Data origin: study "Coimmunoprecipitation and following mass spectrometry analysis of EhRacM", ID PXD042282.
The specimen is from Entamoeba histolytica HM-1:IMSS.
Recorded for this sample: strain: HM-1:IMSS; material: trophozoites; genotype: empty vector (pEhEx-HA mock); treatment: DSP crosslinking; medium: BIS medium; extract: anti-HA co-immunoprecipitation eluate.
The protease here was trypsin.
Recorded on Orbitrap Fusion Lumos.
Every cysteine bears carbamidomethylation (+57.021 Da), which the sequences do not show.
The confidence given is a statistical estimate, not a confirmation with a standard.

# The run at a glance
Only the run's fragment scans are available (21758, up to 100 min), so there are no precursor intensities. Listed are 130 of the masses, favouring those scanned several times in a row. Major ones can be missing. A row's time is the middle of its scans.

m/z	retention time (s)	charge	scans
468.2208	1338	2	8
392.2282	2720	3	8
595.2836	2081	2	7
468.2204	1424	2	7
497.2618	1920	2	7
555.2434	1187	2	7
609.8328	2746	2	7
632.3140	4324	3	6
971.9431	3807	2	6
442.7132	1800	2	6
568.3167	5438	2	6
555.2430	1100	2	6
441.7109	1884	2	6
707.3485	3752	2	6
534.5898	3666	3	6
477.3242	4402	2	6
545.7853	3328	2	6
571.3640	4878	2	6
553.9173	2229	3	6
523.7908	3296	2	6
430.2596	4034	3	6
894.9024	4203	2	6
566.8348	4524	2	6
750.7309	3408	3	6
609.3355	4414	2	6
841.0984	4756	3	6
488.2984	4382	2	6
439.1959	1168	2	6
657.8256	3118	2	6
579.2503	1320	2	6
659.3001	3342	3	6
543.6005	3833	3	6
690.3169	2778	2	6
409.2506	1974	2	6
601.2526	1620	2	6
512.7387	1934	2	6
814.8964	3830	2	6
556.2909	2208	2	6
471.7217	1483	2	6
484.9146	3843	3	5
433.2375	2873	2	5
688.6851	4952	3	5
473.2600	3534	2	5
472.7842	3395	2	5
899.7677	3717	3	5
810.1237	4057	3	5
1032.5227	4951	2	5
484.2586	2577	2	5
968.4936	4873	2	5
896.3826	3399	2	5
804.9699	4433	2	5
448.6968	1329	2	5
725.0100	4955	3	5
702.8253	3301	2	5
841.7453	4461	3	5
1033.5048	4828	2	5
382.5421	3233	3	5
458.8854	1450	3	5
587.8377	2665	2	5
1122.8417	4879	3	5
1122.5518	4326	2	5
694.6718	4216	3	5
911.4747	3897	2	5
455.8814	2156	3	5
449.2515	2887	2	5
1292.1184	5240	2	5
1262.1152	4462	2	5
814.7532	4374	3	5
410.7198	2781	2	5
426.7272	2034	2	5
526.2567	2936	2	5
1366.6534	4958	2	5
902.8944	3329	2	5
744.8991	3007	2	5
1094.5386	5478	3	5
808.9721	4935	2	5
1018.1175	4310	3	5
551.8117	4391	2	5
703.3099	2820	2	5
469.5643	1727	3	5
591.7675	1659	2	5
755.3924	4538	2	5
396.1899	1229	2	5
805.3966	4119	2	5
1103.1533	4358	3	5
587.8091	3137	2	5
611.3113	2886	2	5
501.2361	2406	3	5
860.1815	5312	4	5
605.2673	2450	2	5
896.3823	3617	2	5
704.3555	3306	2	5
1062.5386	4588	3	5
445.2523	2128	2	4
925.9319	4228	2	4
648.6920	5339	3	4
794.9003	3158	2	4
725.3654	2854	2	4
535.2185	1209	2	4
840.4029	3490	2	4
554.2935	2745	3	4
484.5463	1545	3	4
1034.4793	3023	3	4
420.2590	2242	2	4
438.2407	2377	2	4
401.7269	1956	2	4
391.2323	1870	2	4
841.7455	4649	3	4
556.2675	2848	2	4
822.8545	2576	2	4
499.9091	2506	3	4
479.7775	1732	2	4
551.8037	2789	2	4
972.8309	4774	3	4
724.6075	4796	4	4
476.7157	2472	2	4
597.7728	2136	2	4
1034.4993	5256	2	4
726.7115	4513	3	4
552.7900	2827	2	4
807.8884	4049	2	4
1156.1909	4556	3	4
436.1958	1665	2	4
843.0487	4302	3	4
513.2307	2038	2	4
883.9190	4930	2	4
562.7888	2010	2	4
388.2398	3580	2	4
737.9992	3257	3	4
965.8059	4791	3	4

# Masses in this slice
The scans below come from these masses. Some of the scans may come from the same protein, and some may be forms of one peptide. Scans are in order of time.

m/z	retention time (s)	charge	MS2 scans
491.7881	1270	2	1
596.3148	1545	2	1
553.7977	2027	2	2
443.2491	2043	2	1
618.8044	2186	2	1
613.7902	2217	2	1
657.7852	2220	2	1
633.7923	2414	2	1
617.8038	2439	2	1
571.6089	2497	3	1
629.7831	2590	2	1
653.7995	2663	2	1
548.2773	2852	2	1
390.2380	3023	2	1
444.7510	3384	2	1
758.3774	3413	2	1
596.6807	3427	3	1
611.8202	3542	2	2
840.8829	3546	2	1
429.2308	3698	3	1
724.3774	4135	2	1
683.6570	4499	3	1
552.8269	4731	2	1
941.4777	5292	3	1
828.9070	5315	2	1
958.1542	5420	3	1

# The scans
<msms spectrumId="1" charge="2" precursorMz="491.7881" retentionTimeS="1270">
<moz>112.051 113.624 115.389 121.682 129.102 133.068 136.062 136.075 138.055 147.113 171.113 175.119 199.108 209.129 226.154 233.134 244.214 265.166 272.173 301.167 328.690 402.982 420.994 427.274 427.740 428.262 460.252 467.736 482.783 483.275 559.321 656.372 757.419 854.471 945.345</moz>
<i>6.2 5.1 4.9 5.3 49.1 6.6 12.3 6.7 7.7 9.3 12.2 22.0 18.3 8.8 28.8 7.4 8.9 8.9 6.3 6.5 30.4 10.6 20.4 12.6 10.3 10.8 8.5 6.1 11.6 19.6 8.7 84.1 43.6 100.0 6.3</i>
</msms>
Leading candidate: KPTPVVGER
Chance of being right: 0.99
From: methionine--tRNA ligase (EHI_079860, C4M2K7)
Marked peaks:
* 854.47 = y8
* 656.37 = y6
* 757.42 = y7
* 328.69 = y6++
* 226.15 = b2
* 175.12 = y1
* 483.28 = prec-NH3++
* 199.11 = PT internal
* 171.11 = PT-CO internal
* 482.78 = prec-H2O++
* 427.74 = y8++
* 209.13 = b2-NH3
* 559.32 = y5
* 460.25 = y4

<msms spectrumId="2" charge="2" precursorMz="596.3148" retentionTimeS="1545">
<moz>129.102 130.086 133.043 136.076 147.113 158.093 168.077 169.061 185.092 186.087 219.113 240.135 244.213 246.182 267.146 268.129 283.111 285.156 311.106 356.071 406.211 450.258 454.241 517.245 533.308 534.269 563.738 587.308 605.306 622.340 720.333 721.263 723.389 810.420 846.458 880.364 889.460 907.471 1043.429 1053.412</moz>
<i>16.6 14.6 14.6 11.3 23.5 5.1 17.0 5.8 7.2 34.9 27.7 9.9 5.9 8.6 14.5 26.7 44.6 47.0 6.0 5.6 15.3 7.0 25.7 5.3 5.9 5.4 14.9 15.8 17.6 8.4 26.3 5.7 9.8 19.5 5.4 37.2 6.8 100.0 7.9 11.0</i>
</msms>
Leading candidate: QGVPSTTATTTK
Chance of being right: 0.99
From: methionine--tRNA ligase (EHI_079860, C4M2K7)
Marked peaks:
* 907.47 = y9
* 285.16 = b3
* 186.09 = b2
* 268.13 = b3-NH3
* 454.24 = y9++
* 147.11 = y1
* 810.42 = y8
* 168.08 = b2-H2O
* 129.10 = y1-H2O
* 587.31 = prec-H2O++
* 130.09 = y1-NH3
* 267.15 = b3-H2O
* 723.39 = y7
* 622.34 = y6
* 185.09 = PS internal
* 450.26 = y4
* 889.46 = y9-H2O
* 169.06 = b2-NH3
* 158.09 = a2
Likely co-fragmented peptide: M(ox)YCDAQCVK, 2+, precursor 595.74. Ions: y2 246.18, b2 311.11, y3 406.21, y4 534.27, y5 605.31, y6 720.33, y7 880.36, y8 1043.43

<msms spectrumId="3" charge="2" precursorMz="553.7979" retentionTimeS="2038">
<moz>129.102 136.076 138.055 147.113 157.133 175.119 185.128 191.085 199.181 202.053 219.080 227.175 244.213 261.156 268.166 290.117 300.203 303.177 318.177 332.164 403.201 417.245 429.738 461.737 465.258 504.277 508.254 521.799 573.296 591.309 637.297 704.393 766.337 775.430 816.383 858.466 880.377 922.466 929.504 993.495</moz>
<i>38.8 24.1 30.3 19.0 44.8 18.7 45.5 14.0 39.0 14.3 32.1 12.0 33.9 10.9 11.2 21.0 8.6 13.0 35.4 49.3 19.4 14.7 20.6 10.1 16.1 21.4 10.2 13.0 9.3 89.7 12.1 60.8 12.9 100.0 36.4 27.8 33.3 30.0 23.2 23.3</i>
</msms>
Leading candidate: IAM(ox)AISSVGNK
Chance of being right: 0.99
From: methionine--tRNA ligase (EHI_079860, C4M2K7)
Marked peaks:
* 775.43 = y8
* 591.31 = y6
* 704.39 = y7
* 332.16 = b3
* 185.13 = b2
* 157.13 = a2
* 129.10 = y1-H2O
* 318.18 = y3
* 219.08 = AM(ox) internal
* 922.47 = y9
* 858.47 = y9-CH4SO
* 993.50 = y10
* 929.50 = y10-CH4SO
* 504.28 = y5
* 290.12 = AM(ox)A internal
* 429.74 = y9-CH4SO++
* 403.20 = b4
* 147.11 = y1
* 417.25 = y4
* 191.09 = AM(ox)-CO internal
* 521.80 = prec-CH4SO++
* 268.17 = b3-CH4SO
* 261.16 = y2
* 461.74 = y9++
* 573.30 = y6-H2O

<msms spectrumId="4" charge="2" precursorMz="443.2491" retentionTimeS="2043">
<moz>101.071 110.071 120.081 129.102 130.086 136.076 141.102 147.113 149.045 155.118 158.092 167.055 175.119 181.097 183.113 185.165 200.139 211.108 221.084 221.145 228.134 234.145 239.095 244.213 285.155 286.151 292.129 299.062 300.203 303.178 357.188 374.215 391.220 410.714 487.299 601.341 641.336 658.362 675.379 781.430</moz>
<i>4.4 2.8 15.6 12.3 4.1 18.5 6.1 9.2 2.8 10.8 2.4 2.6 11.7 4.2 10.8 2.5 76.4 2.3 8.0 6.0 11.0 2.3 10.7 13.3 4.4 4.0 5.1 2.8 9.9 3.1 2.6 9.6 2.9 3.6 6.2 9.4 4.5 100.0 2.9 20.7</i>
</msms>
Leading candidate: NIGNLAQR
Chance of being right: 0.99
From: methionine--tRNA ligase (EHI_079860, C4M2K7)
Marked peaks:
* 658.36 = y6
* 200.14 = a2
* 175.12 = y1
* 228.13 = b2
* 374.22 = y3
* 601.34 = y5
* 487.30 = y4
* 641.34 = y6-NH3
* 285.16 = b3
* 101.07 = immonium Q
* 286.15 = y2-NH3
* 303.18 = y2
* 357.19 = y3-NH3
* 158.09 = y1-NH3
* 211.11 = b2-NH3

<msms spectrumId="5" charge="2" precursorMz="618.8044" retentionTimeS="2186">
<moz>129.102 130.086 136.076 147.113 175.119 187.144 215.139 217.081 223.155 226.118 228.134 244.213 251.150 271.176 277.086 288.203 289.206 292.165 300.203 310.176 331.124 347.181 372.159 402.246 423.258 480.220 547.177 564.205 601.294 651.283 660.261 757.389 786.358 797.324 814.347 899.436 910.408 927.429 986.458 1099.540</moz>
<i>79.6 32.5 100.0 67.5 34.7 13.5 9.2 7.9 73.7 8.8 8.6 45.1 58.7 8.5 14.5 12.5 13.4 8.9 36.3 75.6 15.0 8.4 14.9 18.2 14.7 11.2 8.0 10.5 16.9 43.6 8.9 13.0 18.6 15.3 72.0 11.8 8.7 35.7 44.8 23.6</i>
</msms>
Leading candidate: HLNDNGYIYK
Chance of being right: 0.99
From: methionine--tRNA ligase (EHI_079860, C4M2K7)
Marked peaks:
* 136.08 = immonium Y
* 129.10 = y1-H2O
* 310.18 = y2
* 223.16 = a2
* 814.35 = b7
* 147.11 = y1
* 251.15 = b2
* 986.46 = y8
* 651.28 = b6
* 927.43 = b8
* 130.09 = y1-NH3
* 1099.54 = y9
* 797.32 = b7-NH3
* 423.26 = y3
* 757.39 = y6
* 899.44 = a8
* 480.22 = b4
* 292.17 = y2-H2O
* 910.41 = b8-NH3
* 228.13 = LN internal
* 347.18 = b3-H2O

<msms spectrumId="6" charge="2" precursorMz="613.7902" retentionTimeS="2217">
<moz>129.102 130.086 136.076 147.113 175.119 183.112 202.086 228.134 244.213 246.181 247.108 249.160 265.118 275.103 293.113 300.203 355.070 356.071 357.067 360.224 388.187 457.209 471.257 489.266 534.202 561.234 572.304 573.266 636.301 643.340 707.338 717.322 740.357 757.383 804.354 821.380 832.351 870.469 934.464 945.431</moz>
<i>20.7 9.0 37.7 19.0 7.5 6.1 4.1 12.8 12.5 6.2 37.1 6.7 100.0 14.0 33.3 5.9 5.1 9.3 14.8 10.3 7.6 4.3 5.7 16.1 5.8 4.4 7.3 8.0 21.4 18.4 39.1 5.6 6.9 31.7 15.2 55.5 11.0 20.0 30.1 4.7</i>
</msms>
Leading candidate: EYLNAM(ox)ENVK
Chance of being right: 0.99
From: methionine--tRNA ligase (EHI_079860, C4M2K7)
Marked peaks:
* 265.12 = a2
* 821.38 = y7
* 707.34 = y6
* 136.08 = immonium Y
* 293.11 = b2
* 757.38 = y7-CH4SO
* 934.46 = y8
* 636.30 = y5
* 129.10 = y1-H2O
* 870.47 = y8-CH4SO
* 147.11 = y1
* 643.34 = y6-CH4SO
* 489.27 = y4
* 804.35 = y7-NH3
* 275.10 = b2-H2O
* 228.13 = LN internal
* 360.22 = y3
* 130.09 = y1-NH3
* 573.27 = b5-H2O
* 388.19 = b3-H2O
* 572.30 = y5-CH4SO
* 246.18 = y2
* 471.26 = y4-H2O

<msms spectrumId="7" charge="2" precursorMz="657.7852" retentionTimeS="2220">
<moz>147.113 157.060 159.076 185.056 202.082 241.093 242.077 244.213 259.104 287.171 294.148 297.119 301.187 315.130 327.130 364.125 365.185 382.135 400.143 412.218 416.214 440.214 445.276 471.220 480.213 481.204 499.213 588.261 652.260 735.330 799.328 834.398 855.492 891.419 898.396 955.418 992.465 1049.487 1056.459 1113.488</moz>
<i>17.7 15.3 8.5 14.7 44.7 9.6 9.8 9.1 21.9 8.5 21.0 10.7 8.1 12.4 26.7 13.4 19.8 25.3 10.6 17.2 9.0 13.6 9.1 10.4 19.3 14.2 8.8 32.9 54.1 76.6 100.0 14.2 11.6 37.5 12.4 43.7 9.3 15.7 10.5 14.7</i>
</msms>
Leading candidate: SNGTGVFGDDAM(ox)K
Chance of being right: 0.99
From: methionine--tRNA ligase (EHI_079860, C4M2K7)
Marked peaks:
* 799.33 = y7
* 735.33 = y7-CH4SO
* 652.26 = y6
* 202.08 = b2
* 955.42 = y9
* 891.42 = y9-CH4SO
* 588.26 = y6-CH4SO
* 259.10 = b3
* 294.15 = y2
* 365.19 = y3
* 480.21 = y4
* 147.11 = y1
* 1049.49 = y11-CH4SO
* 1113.49 = y11
* 185.06 = b2-NH3
* 834.40 = y8-CH4SO
* 898.40 = y8
* 400.14 = b5-NH3
* 1056.46 = y10
* 242.08 = b3-NH3
* 241.09 = b3-H2O
* 992.47 = y10-CH4SO
* 416.21 = y4-CH4SO
* 499.21 = b6-NH3
* 159.08 = GT internal
* 301.19 = y3-CH4SO

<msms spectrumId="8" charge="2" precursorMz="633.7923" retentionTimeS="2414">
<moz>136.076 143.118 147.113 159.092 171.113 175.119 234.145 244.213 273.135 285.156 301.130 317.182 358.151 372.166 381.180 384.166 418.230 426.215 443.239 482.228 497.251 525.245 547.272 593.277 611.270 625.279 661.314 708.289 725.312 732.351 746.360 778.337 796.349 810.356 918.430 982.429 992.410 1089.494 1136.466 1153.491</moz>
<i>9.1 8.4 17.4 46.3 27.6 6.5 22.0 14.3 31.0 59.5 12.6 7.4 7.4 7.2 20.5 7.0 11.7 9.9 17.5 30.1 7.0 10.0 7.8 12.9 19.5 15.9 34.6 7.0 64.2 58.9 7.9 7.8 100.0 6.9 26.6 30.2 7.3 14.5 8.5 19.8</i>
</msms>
Leading candidate: LGNWANETM(ox)SK
Chance of being right: 0.99
From: methionine--tRNA ligase (EHI_079860, C4M2K7)
Marked peaks:
* 796.35 = y7
* 725.31 = y6
* 285.16 = b3
* 732.35 = y7-CH4SO
* 159.09 = immonium W
* 661.31 = y6-CH4SO
* 273.14 = NW-CO internal
* 982.43 = y8
* 482.23 = y4
* 171.11 = b2
* 918.43 = y8-CH4SO
* 234.15 = y2
* 381.18 = y3
* 1153.49 = y10
* 611.27 = y5
* 147.11 = y1
* 625.28 = prec-NH3++
* 1089.49 = y10-CH4SO
* 301.13 = NW internal
* 418.23 = y4-CH4SO
* 525.25 = b5-NH3
* 1136.47 = y10-NH3
* 143.12 = a2
* 547.27 = y5-CH4SO
* 778.34 = y7-H2O
* 358.15 = GNW internal
* 317.18 = y3-CH4SO
* 372.17 = NWA internal
* 708.29 = y6-NH3

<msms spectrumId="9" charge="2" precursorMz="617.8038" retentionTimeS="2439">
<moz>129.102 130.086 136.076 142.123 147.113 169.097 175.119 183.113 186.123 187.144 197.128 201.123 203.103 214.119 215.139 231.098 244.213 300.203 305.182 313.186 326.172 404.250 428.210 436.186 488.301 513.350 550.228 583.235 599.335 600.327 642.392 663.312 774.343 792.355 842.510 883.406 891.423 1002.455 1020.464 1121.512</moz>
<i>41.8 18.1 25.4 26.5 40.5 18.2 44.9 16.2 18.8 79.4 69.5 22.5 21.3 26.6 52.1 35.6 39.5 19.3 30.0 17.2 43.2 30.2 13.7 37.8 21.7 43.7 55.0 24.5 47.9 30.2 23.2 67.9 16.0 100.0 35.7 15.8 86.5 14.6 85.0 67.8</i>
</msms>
Leading candidate: ITEVELNCEK
Chance of being right: 0.99
From: methionine--tRNA ligase (EHI_079860, C4M2K7)
Marked peaks:
* 792.36 = y6
* 891.42 = y7
* 1020.46 = y8
* 187.14 = a2
* 197.13 = b2-H2O
* 663.31 = y5
* 1121.51 = y9
* 550.23 = y4
* 215.14 = b2
* 326.17 = b3-H2O
* 129.10 = y1-H2O
* 147.11 = y1
* 436.19 = y3
* 231.10 = TE internal
* 203.10 = TE-CO internal
* 130.09 = y1-NH3
* 774.34 = y6-H2O
* 1002.46 = y8-H2O
Likely co-fragmented peptide: SGM(ox)LQHNVQSIEPLRK, 3+, precursor 618.33. Ions: y4 513.35, y5 642.39, y7 842.51, b8 883.41

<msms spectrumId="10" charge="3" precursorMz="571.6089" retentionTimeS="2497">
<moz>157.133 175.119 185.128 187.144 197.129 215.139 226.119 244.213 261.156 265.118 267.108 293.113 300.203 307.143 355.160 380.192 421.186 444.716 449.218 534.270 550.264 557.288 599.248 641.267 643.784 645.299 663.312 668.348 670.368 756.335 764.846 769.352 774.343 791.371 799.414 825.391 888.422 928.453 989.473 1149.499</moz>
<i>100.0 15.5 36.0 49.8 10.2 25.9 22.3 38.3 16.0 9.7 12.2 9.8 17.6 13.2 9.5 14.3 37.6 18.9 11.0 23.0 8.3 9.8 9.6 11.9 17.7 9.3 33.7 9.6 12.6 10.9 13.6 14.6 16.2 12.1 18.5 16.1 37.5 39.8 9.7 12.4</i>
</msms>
Leading candidate: ALLEHCTPQEICNK
Chance of being right: 0.99
From: methionine--tRNA ligase (EHI_079860, C4M2K7)
Marked peaks:
* 157.13 = a2
* 421.19 = y3
* 888.42 = y7
* 185.13 = b2
* 663.31 = y5
* 534.27 = y4
* 226.12 = PQ internal
* 444.72 = y7++
* 643.78 = y10++
* 774.34 = y6-NH3
* 825.39 = b7
* 261.16 = y2
* 380.19 = LEH internal
* 764.85 = y12++
* 1149.50 = y9
* 267.11 = EH internal
* 791.37 = y6
* 756.34 = y12-NH3++
* 989.47 = y8
* 355.16 = PQE internal
* 645.30 = y5-H2O

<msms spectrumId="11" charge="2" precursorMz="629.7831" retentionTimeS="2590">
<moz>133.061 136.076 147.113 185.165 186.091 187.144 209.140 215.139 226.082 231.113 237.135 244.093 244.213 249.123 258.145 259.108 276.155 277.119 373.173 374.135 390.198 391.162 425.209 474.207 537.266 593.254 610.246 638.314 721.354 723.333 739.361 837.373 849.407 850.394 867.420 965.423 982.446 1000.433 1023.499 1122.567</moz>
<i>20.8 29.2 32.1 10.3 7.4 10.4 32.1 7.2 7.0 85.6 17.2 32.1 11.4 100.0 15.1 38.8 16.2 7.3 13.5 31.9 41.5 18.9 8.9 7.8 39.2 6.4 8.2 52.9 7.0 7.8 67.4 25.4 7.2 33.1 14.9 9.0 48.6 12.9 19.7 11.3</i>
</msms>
Leading candidate: EFDQTTFNEK
Chance of being right: 0.99
From: ADP-ribosylation factor, putative (EHI_194500, A0A8U0WPG3)
Marked peaks:
* 249.12 = a2
* 739.36 = y6
* 638.31 = y5
* 982.45 = y8
* 390.20 = y3
* 537.27 = y4
* 259.11 = b2-H2O
* 850.39 = y7-NH3
* 244.09 = DQ internal
* 147.11 = y1
* 374.14 = b3-H2O
* 391.16 = FDQ internal
* 276.16 = y2
* 258.15 = y2-H2O
* 867.42 = y7
* 373.17 = y3-NH3
* 965.42 = y8-NH3
* 425.21 = y7-H2O++
* 277.12 = b2
* 849.41 = y7-H2O
* 721.35 = y6-H2O

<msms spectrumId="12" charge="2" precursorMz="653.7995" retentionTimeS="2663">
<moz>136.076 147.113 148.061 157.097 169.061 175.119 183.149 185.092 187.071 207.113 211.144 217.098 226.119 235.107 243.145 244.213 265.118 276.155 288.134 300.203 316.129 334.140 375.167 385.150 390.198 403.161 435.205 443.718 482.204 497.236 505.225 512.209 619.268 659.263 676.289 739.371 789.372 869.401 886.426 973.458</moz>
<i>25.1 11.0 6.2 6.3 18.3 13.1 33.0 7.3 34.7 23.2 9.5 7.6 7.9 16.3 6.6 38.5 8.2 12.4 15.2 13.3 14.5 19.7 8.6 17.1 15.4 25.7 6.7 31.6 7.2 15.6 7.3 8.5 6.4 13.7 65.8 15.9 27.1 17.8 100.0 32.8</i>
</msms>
Leading candidate: EGFSPIGNDNKE
Chance of being right: 0.99
From: PH domain protein (EHI_127260, C4LWZ8)
Marked peaks:
* 886.43 = y8
* 676.29 = y6
* 187.07 = b2
* 183.15 = PI-CO internal
* 973.46 = y9
* 443.72 = y8++
* 789.37 = y7
* 403.16 = b4-H2O
* 207.11 = FS-CO internal
* 334.14 = b3
* 169.06 = b2-H2O
* 869.40 = y8-NH3
* 235.11 = FS internal
* 497.24 = PIGND internal
* 390.20 = y3
* 316.13 = b3-H2O
* 659.26 = y6-NH3
* 276.16 = y2
* 211.14 = PI internal
* 217.10 = FS-H2O internal
* 505.23 = y4
* 185.09 = SP internal
* 435.21 = y8-NH3++
* 243.15 = NK internal
* 619.27 = y5
* 157.10 = SP-CO internal
* 148.06 = y1

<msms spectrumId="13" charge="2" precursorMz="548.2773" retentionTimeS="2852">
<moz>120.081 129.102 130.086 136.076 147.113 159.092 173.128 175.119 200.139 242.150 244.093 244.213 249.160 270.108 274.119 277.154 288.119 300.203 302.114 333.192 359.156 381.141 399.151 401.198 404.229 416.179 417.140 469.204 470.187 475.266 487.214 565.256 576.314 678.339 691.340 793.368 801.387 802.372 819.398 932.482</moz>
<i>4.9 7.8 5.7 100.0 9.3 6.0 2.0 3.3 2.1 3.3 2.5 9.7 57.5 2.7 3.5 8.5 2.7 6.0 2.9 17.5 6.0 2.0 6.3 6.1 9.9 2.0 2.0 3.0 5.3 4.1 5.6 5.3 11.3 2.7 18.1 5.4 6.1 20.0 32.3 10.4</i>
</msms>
Leading candidate: YLQDTAAWK
Chance of being right: 0.99
From: methionine--tRNA ligase (EHI_079860, C4M2K7)
Marked peaks:
* 136.08 = immonium Y
* 249.16 = a2
* 819.40 = y7
* 802.37 = y7-NH3
* 691.34 = y6
* 333.19 = y2
* 576.31 = y5
* 932.48 = y8
* 404.23 = y3
* 147.11 = y1
* 277.15 = b2
* 129.10 = y1-H2O
* 801.39 = y7-H2O
* 401.20 = y7-H2O++
* 359.16 = DTAA internal
* 159.09 = immonium W
* 130.09 = y1-NH3
* 475.27 = y4
* 242.15 = LQ internal
* 270.11 = DTA-H2O internal
* 288.12 = DTA internal
* 244.09 = QD internal
* 416.18 = QDTA internal

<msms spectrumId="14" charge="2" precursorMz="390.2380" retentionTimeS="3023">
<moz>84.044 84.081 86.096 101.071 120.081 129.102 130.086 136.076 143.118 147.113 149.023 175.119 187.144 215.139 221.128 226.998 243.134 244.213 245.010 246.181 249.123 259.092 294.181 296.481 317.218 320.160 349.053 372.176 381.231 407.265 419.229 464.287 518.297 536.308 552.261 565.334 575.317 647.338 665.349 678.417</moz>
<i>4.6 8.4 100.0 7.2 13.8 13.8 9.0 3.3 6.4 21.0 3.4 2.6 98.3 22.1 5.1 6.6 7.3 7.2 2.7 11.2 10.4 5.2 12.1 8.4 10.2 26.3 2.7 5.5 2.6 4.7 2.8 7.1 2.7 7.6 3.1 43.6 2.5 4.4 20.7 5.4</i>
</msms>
Leading candidate: TLTFAVK
Chance of being right: 0.99
From: methionine--tRNA ligase (EHI_079860, C4M2K7)
Marked peaks:
* 86.10 = immonium L/I
* 187.14 = a2
* 565.33 = y5
* 320.16 = TFA internal
* 215.14 = b2
* 147.11 = y1
* 129.10 = y1-H2O
* 120.08 = immonium F
* 246.18 = y2
* 249.12 = TF internal
* 317.22 = y3
* 130.09 = y1-NH3
* 84.08 = immonium K-NH3
* 464.29 = y4
* 678.42 = y6
* 221.13 = TF-CO internal
* 419.23 = TFAV internal
* 381.23 = prec-H2O++

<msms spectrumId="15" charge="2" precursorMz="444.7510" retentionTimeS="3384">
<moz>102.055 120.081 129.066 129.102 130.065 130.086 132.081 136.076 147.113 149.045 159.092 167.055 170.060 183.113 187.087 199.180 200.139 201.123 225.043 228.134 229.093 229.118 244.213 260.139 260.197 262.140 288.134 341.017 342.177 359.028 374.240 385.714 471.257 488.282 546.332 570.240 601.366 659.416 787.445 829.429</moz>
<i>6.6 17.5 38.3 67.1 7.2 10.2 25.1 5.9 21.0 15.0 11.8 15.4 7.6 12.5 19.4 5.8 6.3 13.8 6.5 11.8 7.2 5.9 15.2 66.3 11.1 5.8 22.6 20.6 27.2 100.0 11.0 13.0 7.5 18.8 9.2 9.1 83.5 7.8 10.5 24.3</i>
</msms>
Leading candidate: TWLNNLK
Chance of being right: 0.99
From: methionine--tRNA ligase (EHI_079860, C4M2K7)
Marked peaks:
* 601.37 = y5
* 129.10 = y1-H2O
* 260.14 = a2
* 342.18 = LNN internal
* 288.13 = b2
* 147.11 = y1
* 488.28 = y4
* 385.71 = y6-NH3++
* 159.09 = immonium W
* 260.20 = y2
* 374.24 = y3
* 787.45 = y6
* 130.09 = y1-NH3
* 471.26 = y4-NH3

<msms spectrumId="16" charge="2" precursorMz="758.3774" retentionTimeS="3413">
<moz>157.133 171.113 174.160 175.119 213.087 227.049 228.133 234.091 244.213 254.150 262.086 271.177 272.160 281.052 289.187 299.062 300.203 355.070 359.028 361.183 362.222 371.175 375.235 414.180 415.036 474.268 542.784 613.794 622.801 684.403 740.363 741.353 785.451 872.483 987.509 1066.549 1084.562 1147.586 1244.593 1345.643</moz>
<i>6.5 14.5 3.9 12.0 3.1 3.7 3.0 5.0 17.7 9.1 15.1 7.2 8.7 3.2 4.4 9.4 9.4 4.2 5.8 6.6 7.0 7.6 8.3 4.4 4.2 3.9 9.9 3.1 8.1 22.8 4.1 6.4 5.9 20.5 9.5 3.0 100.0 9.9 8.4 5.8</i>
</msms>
Leading candidate: GITCPDSTPLLGER
Chance of being right: 0.99
From: Uncharacterized protein (EHI_175040, C4LZM9)
Marked peaks:
* 1084.56 = y10
* 684.40 = y6
* 872.48 = y8
* 262.09 = TC internal
* 171.11 = b2
* 175.12 = y1
* 542.78 = y10++
* 987.51 = y9
* 254.15 = b3-H2O
* 272.16 = b3
* 1244.59 = y11
* 622.80 = y11++
* 361.18 = y3
* 785.45 = y7
* 1345.64 = y12
* 234.09 = TC-CO internal
* 414.18 = b4-H2O
* 474.27 = y4
* 213.09 = PD internal
* 613.79 = y11-H2O++
* 1066.55 = y10-H2O

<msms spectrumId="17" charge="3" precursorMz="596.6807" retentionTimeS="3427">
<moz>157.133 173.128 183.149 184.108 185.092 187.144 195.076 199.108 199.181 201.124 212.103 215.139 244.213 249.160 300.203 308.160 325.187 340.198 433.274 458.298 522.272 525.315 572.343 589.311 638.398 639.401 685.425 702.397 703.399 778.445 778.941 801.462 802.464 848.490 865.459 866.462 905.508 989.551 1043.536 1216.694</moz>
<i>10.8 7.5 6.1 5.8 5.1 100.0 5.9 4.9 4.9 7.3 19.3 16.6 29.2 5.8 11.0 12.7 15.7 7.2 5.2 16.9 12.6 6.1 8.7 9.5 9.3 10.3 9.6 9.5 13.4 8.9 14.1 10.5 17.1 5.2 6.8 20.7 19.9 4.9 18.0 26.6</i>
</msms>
Leading candidate: TIQTKPTIGYLNPTLK
Chance of being right: 0.90
From: ADP-ribosylation factor, putative (EHI_194500, A0A8U0WPG3)
Marked peaks:
* 187.14 = a2
* 1216.69 = b11
* 905.51 = y8
* 212.10 = NP internal
* 458.30 = y4
* 215.14 = b2
* 325.19 = b3-H2O
* 778.94 = y14-NH3++
* 685.43 = y6
* 778.45 = y14-H2O++
* 572.34 = b5
* 184.11 = NP-CO internal
* 848.49 = y7
* 199.11 = PT internal

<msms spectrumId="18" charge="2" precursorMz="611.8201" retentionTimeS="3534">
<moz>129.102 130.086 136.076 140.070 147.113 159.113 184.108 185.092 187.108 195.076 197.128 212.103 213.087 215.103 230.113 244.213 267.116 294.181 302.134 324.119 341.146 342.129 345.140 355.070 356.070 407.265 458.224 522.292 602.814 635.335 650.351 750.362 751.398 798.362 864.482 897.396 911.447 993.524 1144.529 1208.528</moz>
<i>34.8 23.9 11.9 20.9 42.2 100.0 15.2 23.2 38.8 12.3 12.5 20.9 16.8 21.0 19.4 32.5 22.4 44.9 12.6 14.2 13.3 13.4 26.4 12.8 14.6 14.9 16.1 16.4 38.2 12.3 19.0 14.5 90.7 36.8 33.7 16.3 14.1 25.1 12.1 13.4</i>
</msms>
Leading candidate: QTEITQDIFK
Chance of being right: 0.99
From: methionine--tRNA ligase (EHI_079860, C4M2K7)
Marked peaks:
* 751.40 = y6
* 294.18 = y2
* 147.11 = y1
* 602.81 = prec-H2O++
* 798.36 = b7-H2O
* 129.10 = y1-H2O
* 864.48 = y7
* 345.14 = TQD internal
* 993.52 = y8
* 130.09 = y1-NH3
* 212.10 = b2-H2O
* 230.11 = b2
* 650.35 = y5
* 213.09 = b2-NH3
* 522.29 = y4
* 458.22 = ITQD internal
* 407.27 = y3
* 911.45 = b8-H2O
* 342.13 = b3-NH3
* 341.15 = b3-H2O

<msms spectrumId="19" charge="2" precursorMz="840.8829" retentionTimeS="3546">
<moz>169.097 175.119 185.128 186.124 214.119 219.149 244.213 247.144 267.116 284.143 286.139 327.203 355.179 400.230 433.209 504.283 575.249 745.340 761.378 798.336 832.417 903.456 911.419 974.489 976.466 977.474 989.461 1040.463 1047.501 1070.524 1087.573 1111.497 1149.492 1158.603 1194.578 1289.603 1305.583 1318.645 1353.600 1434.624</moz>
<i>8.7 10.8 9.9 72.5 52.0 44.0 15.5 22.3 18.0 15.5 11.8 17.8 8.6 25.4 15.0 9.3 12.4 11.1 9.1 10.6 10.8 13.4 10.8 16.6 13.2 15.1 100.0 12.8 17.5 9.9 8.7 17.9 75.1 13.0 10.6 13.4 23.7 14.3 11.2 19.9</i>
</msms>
Leading candidate: FVEGVCPFCNAPGAR
Chance of being right: 0.99
From: methionine--tRNA ligase (EHI_079860, C4M2K7)
Marked peaks:
* 989.46 = y9
* 1149.49 = y10
* 219.15 = a2
* 400.23 = y4
* 1305.58 = y12
* 247.14 = b2
* 1434.62 = y13
* 433.21 = b4
* 575.25 = y10++
* 286.14 = VEG internal
* 745.34 = y7
* 175.12 = y1
* 169.10 = AP internal
Likely co-fragmented peptide: NVLNQAELDEM(ox)M(ox)IK, 2+, precursor 840.40. Ions: b2 214.12, b3 327.20, y6 798.34, y7 911.42, y8 1040.46, y9 1111.50, y11 1353.60

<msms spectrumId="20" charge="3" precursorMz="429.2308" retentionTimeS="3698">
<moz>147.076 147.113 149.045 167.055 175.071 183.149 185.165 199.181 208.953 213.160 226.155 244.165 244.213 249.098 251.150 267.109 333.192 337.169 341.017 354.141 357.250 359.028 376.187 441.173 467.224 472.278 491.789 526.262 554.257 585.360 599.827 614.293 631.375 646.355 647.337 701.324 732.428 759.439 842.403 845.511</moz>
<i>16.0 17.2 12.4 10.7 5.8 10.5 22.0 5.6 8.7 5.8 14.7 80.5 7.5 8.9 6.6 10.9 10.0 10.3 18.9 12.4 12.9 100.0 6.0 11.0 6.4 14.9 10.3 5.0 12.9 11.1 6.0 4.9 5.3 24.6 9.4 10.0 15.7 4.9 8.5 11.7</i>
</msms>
Leading candidate: SSEHLFIDLPK
Chance of being right: 0.99
From: methionine--tRNA ligase (EHI_079860, C4M2K7)
Marked peaks:
* 244.17 = y2
* 147.11 = y1
* 147.08 = a2
* 732.43 = y6
* 472.28 = y4
* 226.16 = y2-H2O
* 357.25 = y3
* 554.26 = b5
* 354.14 = SEH internal
* 845.51 = y7
* 585.36 = y5
* 441.17 = b4
* 267.11 = EH internal
* 491.79 = y8++
* 701.32 = b6
* 249.10 = EH-H2O internal
* 251.15 = HL internal
* 467.22 = SEHL internal
* 376.19 = FID internal
* 599.83 = y10++
* 175.07 = b2
* 526.26 = a5

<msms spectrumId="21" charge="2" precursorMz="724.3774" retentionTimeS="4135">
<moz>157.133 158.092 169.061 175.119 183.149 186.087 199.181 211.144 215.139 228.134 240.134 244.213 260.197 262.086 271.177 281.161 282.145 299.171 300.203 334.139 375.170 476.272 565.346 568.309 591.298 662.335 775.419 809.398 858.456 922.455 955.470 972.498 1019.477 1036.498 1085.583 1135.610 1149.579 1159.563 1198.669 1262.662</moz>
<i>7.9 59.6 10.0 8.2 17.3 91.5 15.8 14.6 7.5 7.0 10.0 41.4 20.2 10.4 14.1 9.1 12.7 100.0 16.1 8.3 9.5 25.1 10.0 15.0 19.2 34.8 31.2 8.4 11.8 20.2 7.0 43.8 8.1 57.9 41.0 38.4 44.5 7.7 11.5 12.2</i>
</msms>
Leading candidate: NALLNM(ox)LADSELK
Chance of being right: 0.99
From: ADP-ribosylation factor, putative (EHI_194500, A0A8U0WPG3)
Marked peaks:
* 299.17 = b3
* 186.09 = b2
* 158.09 = a2
* 1036.50 = y9
* 1149.58 = y10
* 972.50 = y9-CH4SO
* 1085.58 = y10-CH4SO
* 662.34 = y6
* 775.42 = y7
* 476.27 = y4
* 922.46 = y8
* 260.20 = y2
* 591.30 = y5
* 271.18 = a3
* 282.15 = b3-NH3
* 1262.66 = y11
* 858.46 = y8-CH4SO
* 1198.67 = y11-CH4SO
* 262.09 = NM(ox) internal
* 169.06 = b2-NH3
* 375.17 = LNM(ox) internal
* 281.16 = b3-H2O
* 1019.48 = y9-NH3
* 228.13 = LN internal

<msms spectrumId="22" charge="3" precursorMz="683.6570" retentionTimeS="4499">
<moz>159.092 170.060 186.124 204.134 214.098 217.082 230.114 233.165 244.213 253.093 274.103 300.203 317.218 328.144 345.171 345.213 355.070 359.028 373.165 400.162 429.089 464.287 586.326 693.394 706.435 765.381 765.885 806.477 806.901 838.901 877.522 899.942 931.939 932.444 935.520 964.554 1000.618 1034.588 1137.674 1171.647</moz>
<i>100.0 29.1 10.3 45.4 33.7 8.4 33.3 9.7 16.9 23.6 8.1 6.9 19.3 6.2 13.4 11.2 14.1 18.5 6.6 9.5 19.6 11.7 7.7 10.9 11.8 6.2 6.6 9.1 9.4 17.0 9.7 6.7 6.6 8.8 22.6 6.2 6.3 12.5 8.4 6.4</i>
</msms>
Leading candidate: WWM(ox)DNEHVELTQFLGK
Chance of being right: 0.99
From: methionine--tRNA ligase (EHI_079860, C4M2K7)
Marked peaks:
* 159.09 = immonium W
* 204.13 = y2
* 230.11 = TQ internal
* 935.52 = y8
* 317.22 = y3
* 838.90 = y14++
* 345.17 = a2
* 1034.59 = y9
* 464.29 = y4
* 693.39 = y6
* 186.12 = y2-H2O
* 806.90 = y14-CH4SO++
* 806.48 = y7
* 932.44 = y15++ isotope
* 586.33 = y10++
* 899.94 = y15-CH4SO++
* 765.89 = y13++ isotope
* 373.17 = b2
* 931.94 = y15++
* 1171.65 = y10
* 765.38 = y13++

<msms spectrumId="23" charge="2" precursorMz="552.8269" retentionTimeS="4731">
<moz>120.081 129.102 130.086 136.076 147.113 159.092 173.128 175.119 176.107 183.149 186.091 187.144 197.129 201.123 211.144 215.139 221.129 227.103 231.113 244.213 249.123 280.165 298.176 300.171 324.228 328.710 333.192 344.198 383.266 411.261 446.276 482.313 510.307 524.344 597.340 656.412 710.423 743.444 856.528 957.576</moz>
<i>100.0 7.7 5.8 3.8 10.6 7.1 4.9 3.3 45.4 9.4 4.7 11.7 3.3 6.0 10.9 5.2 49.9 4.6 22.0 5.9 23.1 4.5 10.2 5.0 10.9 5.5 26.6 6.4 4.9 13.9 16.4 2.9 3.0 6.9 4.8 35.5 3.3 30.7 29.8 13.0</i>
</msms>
Leading candidate: FTLSPILWK
Chance of being right: 0.99
From: Uncharacterized protein (EHI_175040, C4LZM9)
Marked peaks:
* 120.08 = immonium F
* 221.13 = a2
* 656.41 = y5
* 743.44 = y6
* 856.53 = y7
* 333.19 = y2
* 249.12 = b2
* 231.11 = b2-H2O
* 446.28 = y3
* 411.26 = LSPI internal
* 957.58 = y8
* 187.14 = TL-CO internal
* 324.23 = PIL internal
* 211.14 = PI internal
* 147.11 = y1
* 298.18 = LSP internal
* 183.15 = PI-CO internal
* 129.10 = y1-H2O
* 159.09 = immonium W
* 344.20 = b3-H2O
* 201.12 = LS internal
* 130.09 = y1-NH3
* 328.71 = y5++
* 215.14 = TL internal
* 300.17 = LW internal
* 173.13 = LS-CO internal
* 280.17 = LSP-H2O internal
* 197.13 = TL-H2O internal
* 510.31 = PILW internal

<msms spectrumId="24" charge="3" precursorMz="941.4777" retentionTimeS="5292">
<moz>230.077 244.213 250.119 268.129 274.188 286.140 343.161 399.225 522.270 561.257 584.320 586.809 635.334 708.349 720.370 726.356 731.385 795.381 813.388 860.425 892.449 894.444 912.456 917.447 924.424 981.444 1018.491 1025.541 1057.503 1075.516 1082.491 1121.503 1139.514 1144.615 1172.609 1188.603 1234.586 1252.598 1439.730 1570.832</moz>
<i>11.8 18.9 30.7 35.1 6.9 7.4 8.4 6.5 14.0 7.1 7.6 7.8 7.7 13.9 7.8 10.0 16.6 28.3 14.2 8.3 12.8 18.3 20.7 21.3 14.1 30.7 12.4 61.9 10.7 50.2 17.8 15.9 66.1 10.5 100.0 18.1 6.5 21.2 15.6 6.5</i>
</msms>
Leading candidate: DNIVFHSVLFPSTLLGTGESWTM(ox)VR
Chance of being right: 0.99
From: methionine--tRNA ligase (EHI_079860, C4M2K7)
Marked peaks:
* 1172.61 = b10
* 1139.51 = y10
* 1025.54 = b9
* 1075.52 = y10-CH4SO
* 268.13 = PST-H2O internal
* 981.44 = y8
* 795.38 = y6
* 917.45 = y8-CH4SO
* 1252.60 = y11
* 912.46 = b8
* 894.44 = b8-H2O
* 1188.60 = y11-CH4SO
* 1082.49 = y9
* 731.39 = y6-CH4SO
* 1121.50 = y10-H2O
* 1439.73 = b13-H2O
* 813.39 = b7
* 924.42 = y7
* 522.27 = y4
* 708.35 = y5
* 1018.49 = y9-CH4SO
* 230.08 = b2
* 1144.62 = a10
* 726.36 = b6
* 343.16 = b3
* 860.43 = y7-CH4SO
* 586.81 = b10++
* 720.37 = b13-H2O++
* 635.33 = b11++
* 286.14 = PST internal
* 561.26 = y10-H2O++
* 274.19 = y2
* 1570.83 = b14
* 399.23 = PSTL internal
* 1234.59 = y11-H2O

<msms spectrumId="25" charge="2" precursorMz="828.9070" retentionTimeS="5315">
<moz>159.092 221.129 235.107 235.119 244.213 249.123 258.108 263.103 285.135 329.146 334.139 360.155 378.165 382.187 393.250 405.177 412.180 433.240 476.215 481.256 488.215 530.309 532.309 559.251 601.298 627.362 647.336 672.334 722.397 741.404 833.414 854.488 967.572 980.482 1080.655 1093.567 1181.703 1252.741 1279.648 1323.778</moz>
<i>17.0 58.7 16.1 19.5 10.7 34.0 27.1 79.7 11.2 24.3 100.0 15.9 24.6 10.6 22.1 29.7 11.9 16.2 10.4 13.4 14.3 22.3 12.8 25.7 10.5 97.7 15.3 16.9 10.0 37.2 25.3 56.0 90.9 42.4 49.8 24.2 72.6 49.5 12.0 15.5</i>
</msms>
Leading candidate: TFEWLFWDVSGAAK
Chance of being right: 0.99
From: ADP-ribosylation factor, putative (EHI_194500, A0A8U0WPG3)
Marked peaks:
* 221.13 = a2
* 980.48 = y9
* 249.12 = b2
* 833.41 = y8
* 378.17 = b3
* 1093.57 = y10
* 159.09 = immonium W
* 433.24 = y5
* 360.16 = b3-H2O
* 647.34 = y7
* 488.22 = WDVS internal
* 532.31 = y6
* 1279.65 = y11

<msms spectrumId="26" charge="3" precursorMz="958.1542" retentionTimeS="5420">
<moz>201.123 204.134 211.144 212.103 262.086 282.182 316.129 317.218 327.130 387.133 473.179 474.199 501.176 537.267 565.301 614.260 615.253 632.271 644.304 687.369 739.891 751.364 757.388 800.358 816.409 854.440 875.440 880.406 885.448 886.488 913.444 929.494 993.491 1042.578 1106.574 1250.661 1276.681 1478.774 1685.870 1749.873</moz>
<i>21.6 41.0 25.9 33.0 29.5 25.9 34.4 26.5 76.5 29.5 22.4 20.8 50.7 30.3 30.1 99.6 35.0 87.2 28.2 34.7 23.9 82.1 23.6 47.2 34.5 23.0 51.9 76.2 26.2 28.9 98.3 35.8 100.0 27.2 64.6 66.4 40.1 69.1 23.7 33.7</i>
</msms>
Leading candidate: EQM(ox)NLPAIPLPNDFGLLLEGETM(ox)LGK
Chance of being right: 0.90
From: methionine--tRNA ligase (EHI_079860, C4M2K7)
Marked peaks:
* 993.49 = y9
* 614.26 = b5-H2O
* 913.44 = b8
* 632.27 = b5
* 751.36 = y7
* 327.13 = PND internal
* 880.41 = y8
* 1106.57 = y10
* 875.44 = y16++
* 501.18 = b4-H2O
* 800.36 = b7
* 204.13 = y2
* 1276.68 = y12
* 929.49 = y9-CH4SO
* 687.37 = y7-CH4SO
* 816.41 = y8-CH4SO
* 1749.87 = y16
* 212.10 = PN internal
* 537.27 = PLPND internal
* 565.30 = y5
* 262.09 = M(ox)N internal
* 387.13 = b3-H2O
* 644.30 = PNDFGL internal
* 1042.58 = y10-CH4SO
* 317.22 = y3
* 885.45 = a8
* 211.14 = LP internal
* 282.18 = LPA internal
* 1685.87 = y16-CH4SO
* 474.20 = PNDF internal

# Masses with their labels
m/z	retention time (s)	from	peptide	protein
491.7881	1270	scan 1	KPTPVVGER	methionine--tRNA ligase (C4M2K7)
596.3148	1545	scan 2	QGVPSTTATTTK	methionine--tRNA ligase (C4M2K7)
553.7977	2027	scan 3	IAM(ox)AISSVGNK	methionine--tRNA ligase (C4M2K7)
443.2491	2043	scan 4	NIGNLAQR	methionine--tRNA ligase (C4M2K7)
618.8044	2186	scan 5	HLNDNGYIYK	methionine--tRNA ligase (C4M2K7)
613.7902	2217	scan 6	EYLNAM(ox)ENVK	methionine--tRNA ligase (C4M2K7)
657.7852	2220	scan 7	SNGTGVFGDDAM(ox)K	methionine--tRNA ligase (C4M2K7)
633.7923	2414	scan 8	LGNWANETM(ox)SK	methionine--tRNA ligase (C4M2K7)
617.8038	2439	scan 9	ITEVELNCEK	methionine--tRNA ligase (C4M2K7)
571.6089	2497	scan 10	ALLEHCTPQEICNK	methionine--tRNA ligase (C4M2K7)
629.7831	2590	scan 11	EFDQTTFNEK	ADP-ribosylation factor, putative (A0A8U0WPG3)
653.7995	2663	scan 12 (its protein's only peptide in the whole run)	EGFSPIGNDNKE	PH domain protein (C4LWZ8) (rests on one peptide)
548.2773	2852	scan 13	YLQDTAAWK	methionine--tRNA ligase (C4M2K7)
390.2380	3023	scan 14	TLTFAVK	methionine--tRNA ligase (C4M2K7)
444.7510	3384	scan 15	TWLNNLK	methionine--tRNA ligase (C4M2K7)
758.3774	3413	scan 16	GITCPDSTPLLGER	Uncharacterized protein (C4LZM9)
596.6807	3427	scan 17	TIQTKPTIGYLNPTLK	ADP-ribosylation factor, putative (A0A8U0WPG3)
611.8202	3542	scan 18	QTEITQDIFK	methionine--tRNA ligase (C4M2K7)
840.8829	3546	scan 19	FVEGVCPFCNAPGAR	methionine--tRNA ligase (C4M2K7)
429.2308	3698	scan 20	SSEHLFIDLPK	methionine--tRNA ligase (C4M2K7)
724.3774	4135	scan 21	NALLNM(ox)LADSELK	ADP-ribosylation factor, putative (A0A8U0WPG3)
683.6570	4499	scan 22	WWM(ox)DNEHVELTQFLGK	methionine--tRNA ligase (C4M2K7)
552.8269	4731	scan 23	FTLSPILWK	Uncharacterized protein (C4LZM9)
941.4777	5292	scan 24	DNIVFHSVLFPSTLLGTGESWTM(ox)VR	methionine--tRNA ligase (C4M2K7)
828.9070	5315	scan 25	TFEWLFWDVSGAAK	ADP-ribosylation factor, putative (A0A8U0WPG3)
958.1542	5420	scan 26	EQM(ox)NLPAIPLPNDFGLLLEGETM(ox)LGK	methionine--tRNA ligase (C4M2K7)

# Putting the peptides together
- Scans 1, 2, 3, 4, 5, 6, 7, 8, 9, 10, 13, 14, 15, 18, 19, 20, 22, 24 and 26: 19 peptides of methionine--tRNA ligase (EHI_079860, C4M2K7). These scans cover residues 6-14, 72-85, 112-131, 150-164, 196-206, 211-221, 234-240, 288-328, 346-358, 398-412, 425-434, 442-451, 458-477, 517-542 and 566-577 of its 754 residues.
- Scans 11, 17, 21 and 25: 4 peptides of ADP-ribosylation factor, putative (EHI_194500, A0A8U0WPG3). These scans cover residues 39-54, 57-70, 102-114 and 129-138 of its 179 residues.
- Scans 16 and 23: 2 peptides of Uncharacterized protein (EHI_175040, C4LZM9). These scans cover residues 151-164 and 434-442 of its 570 residues.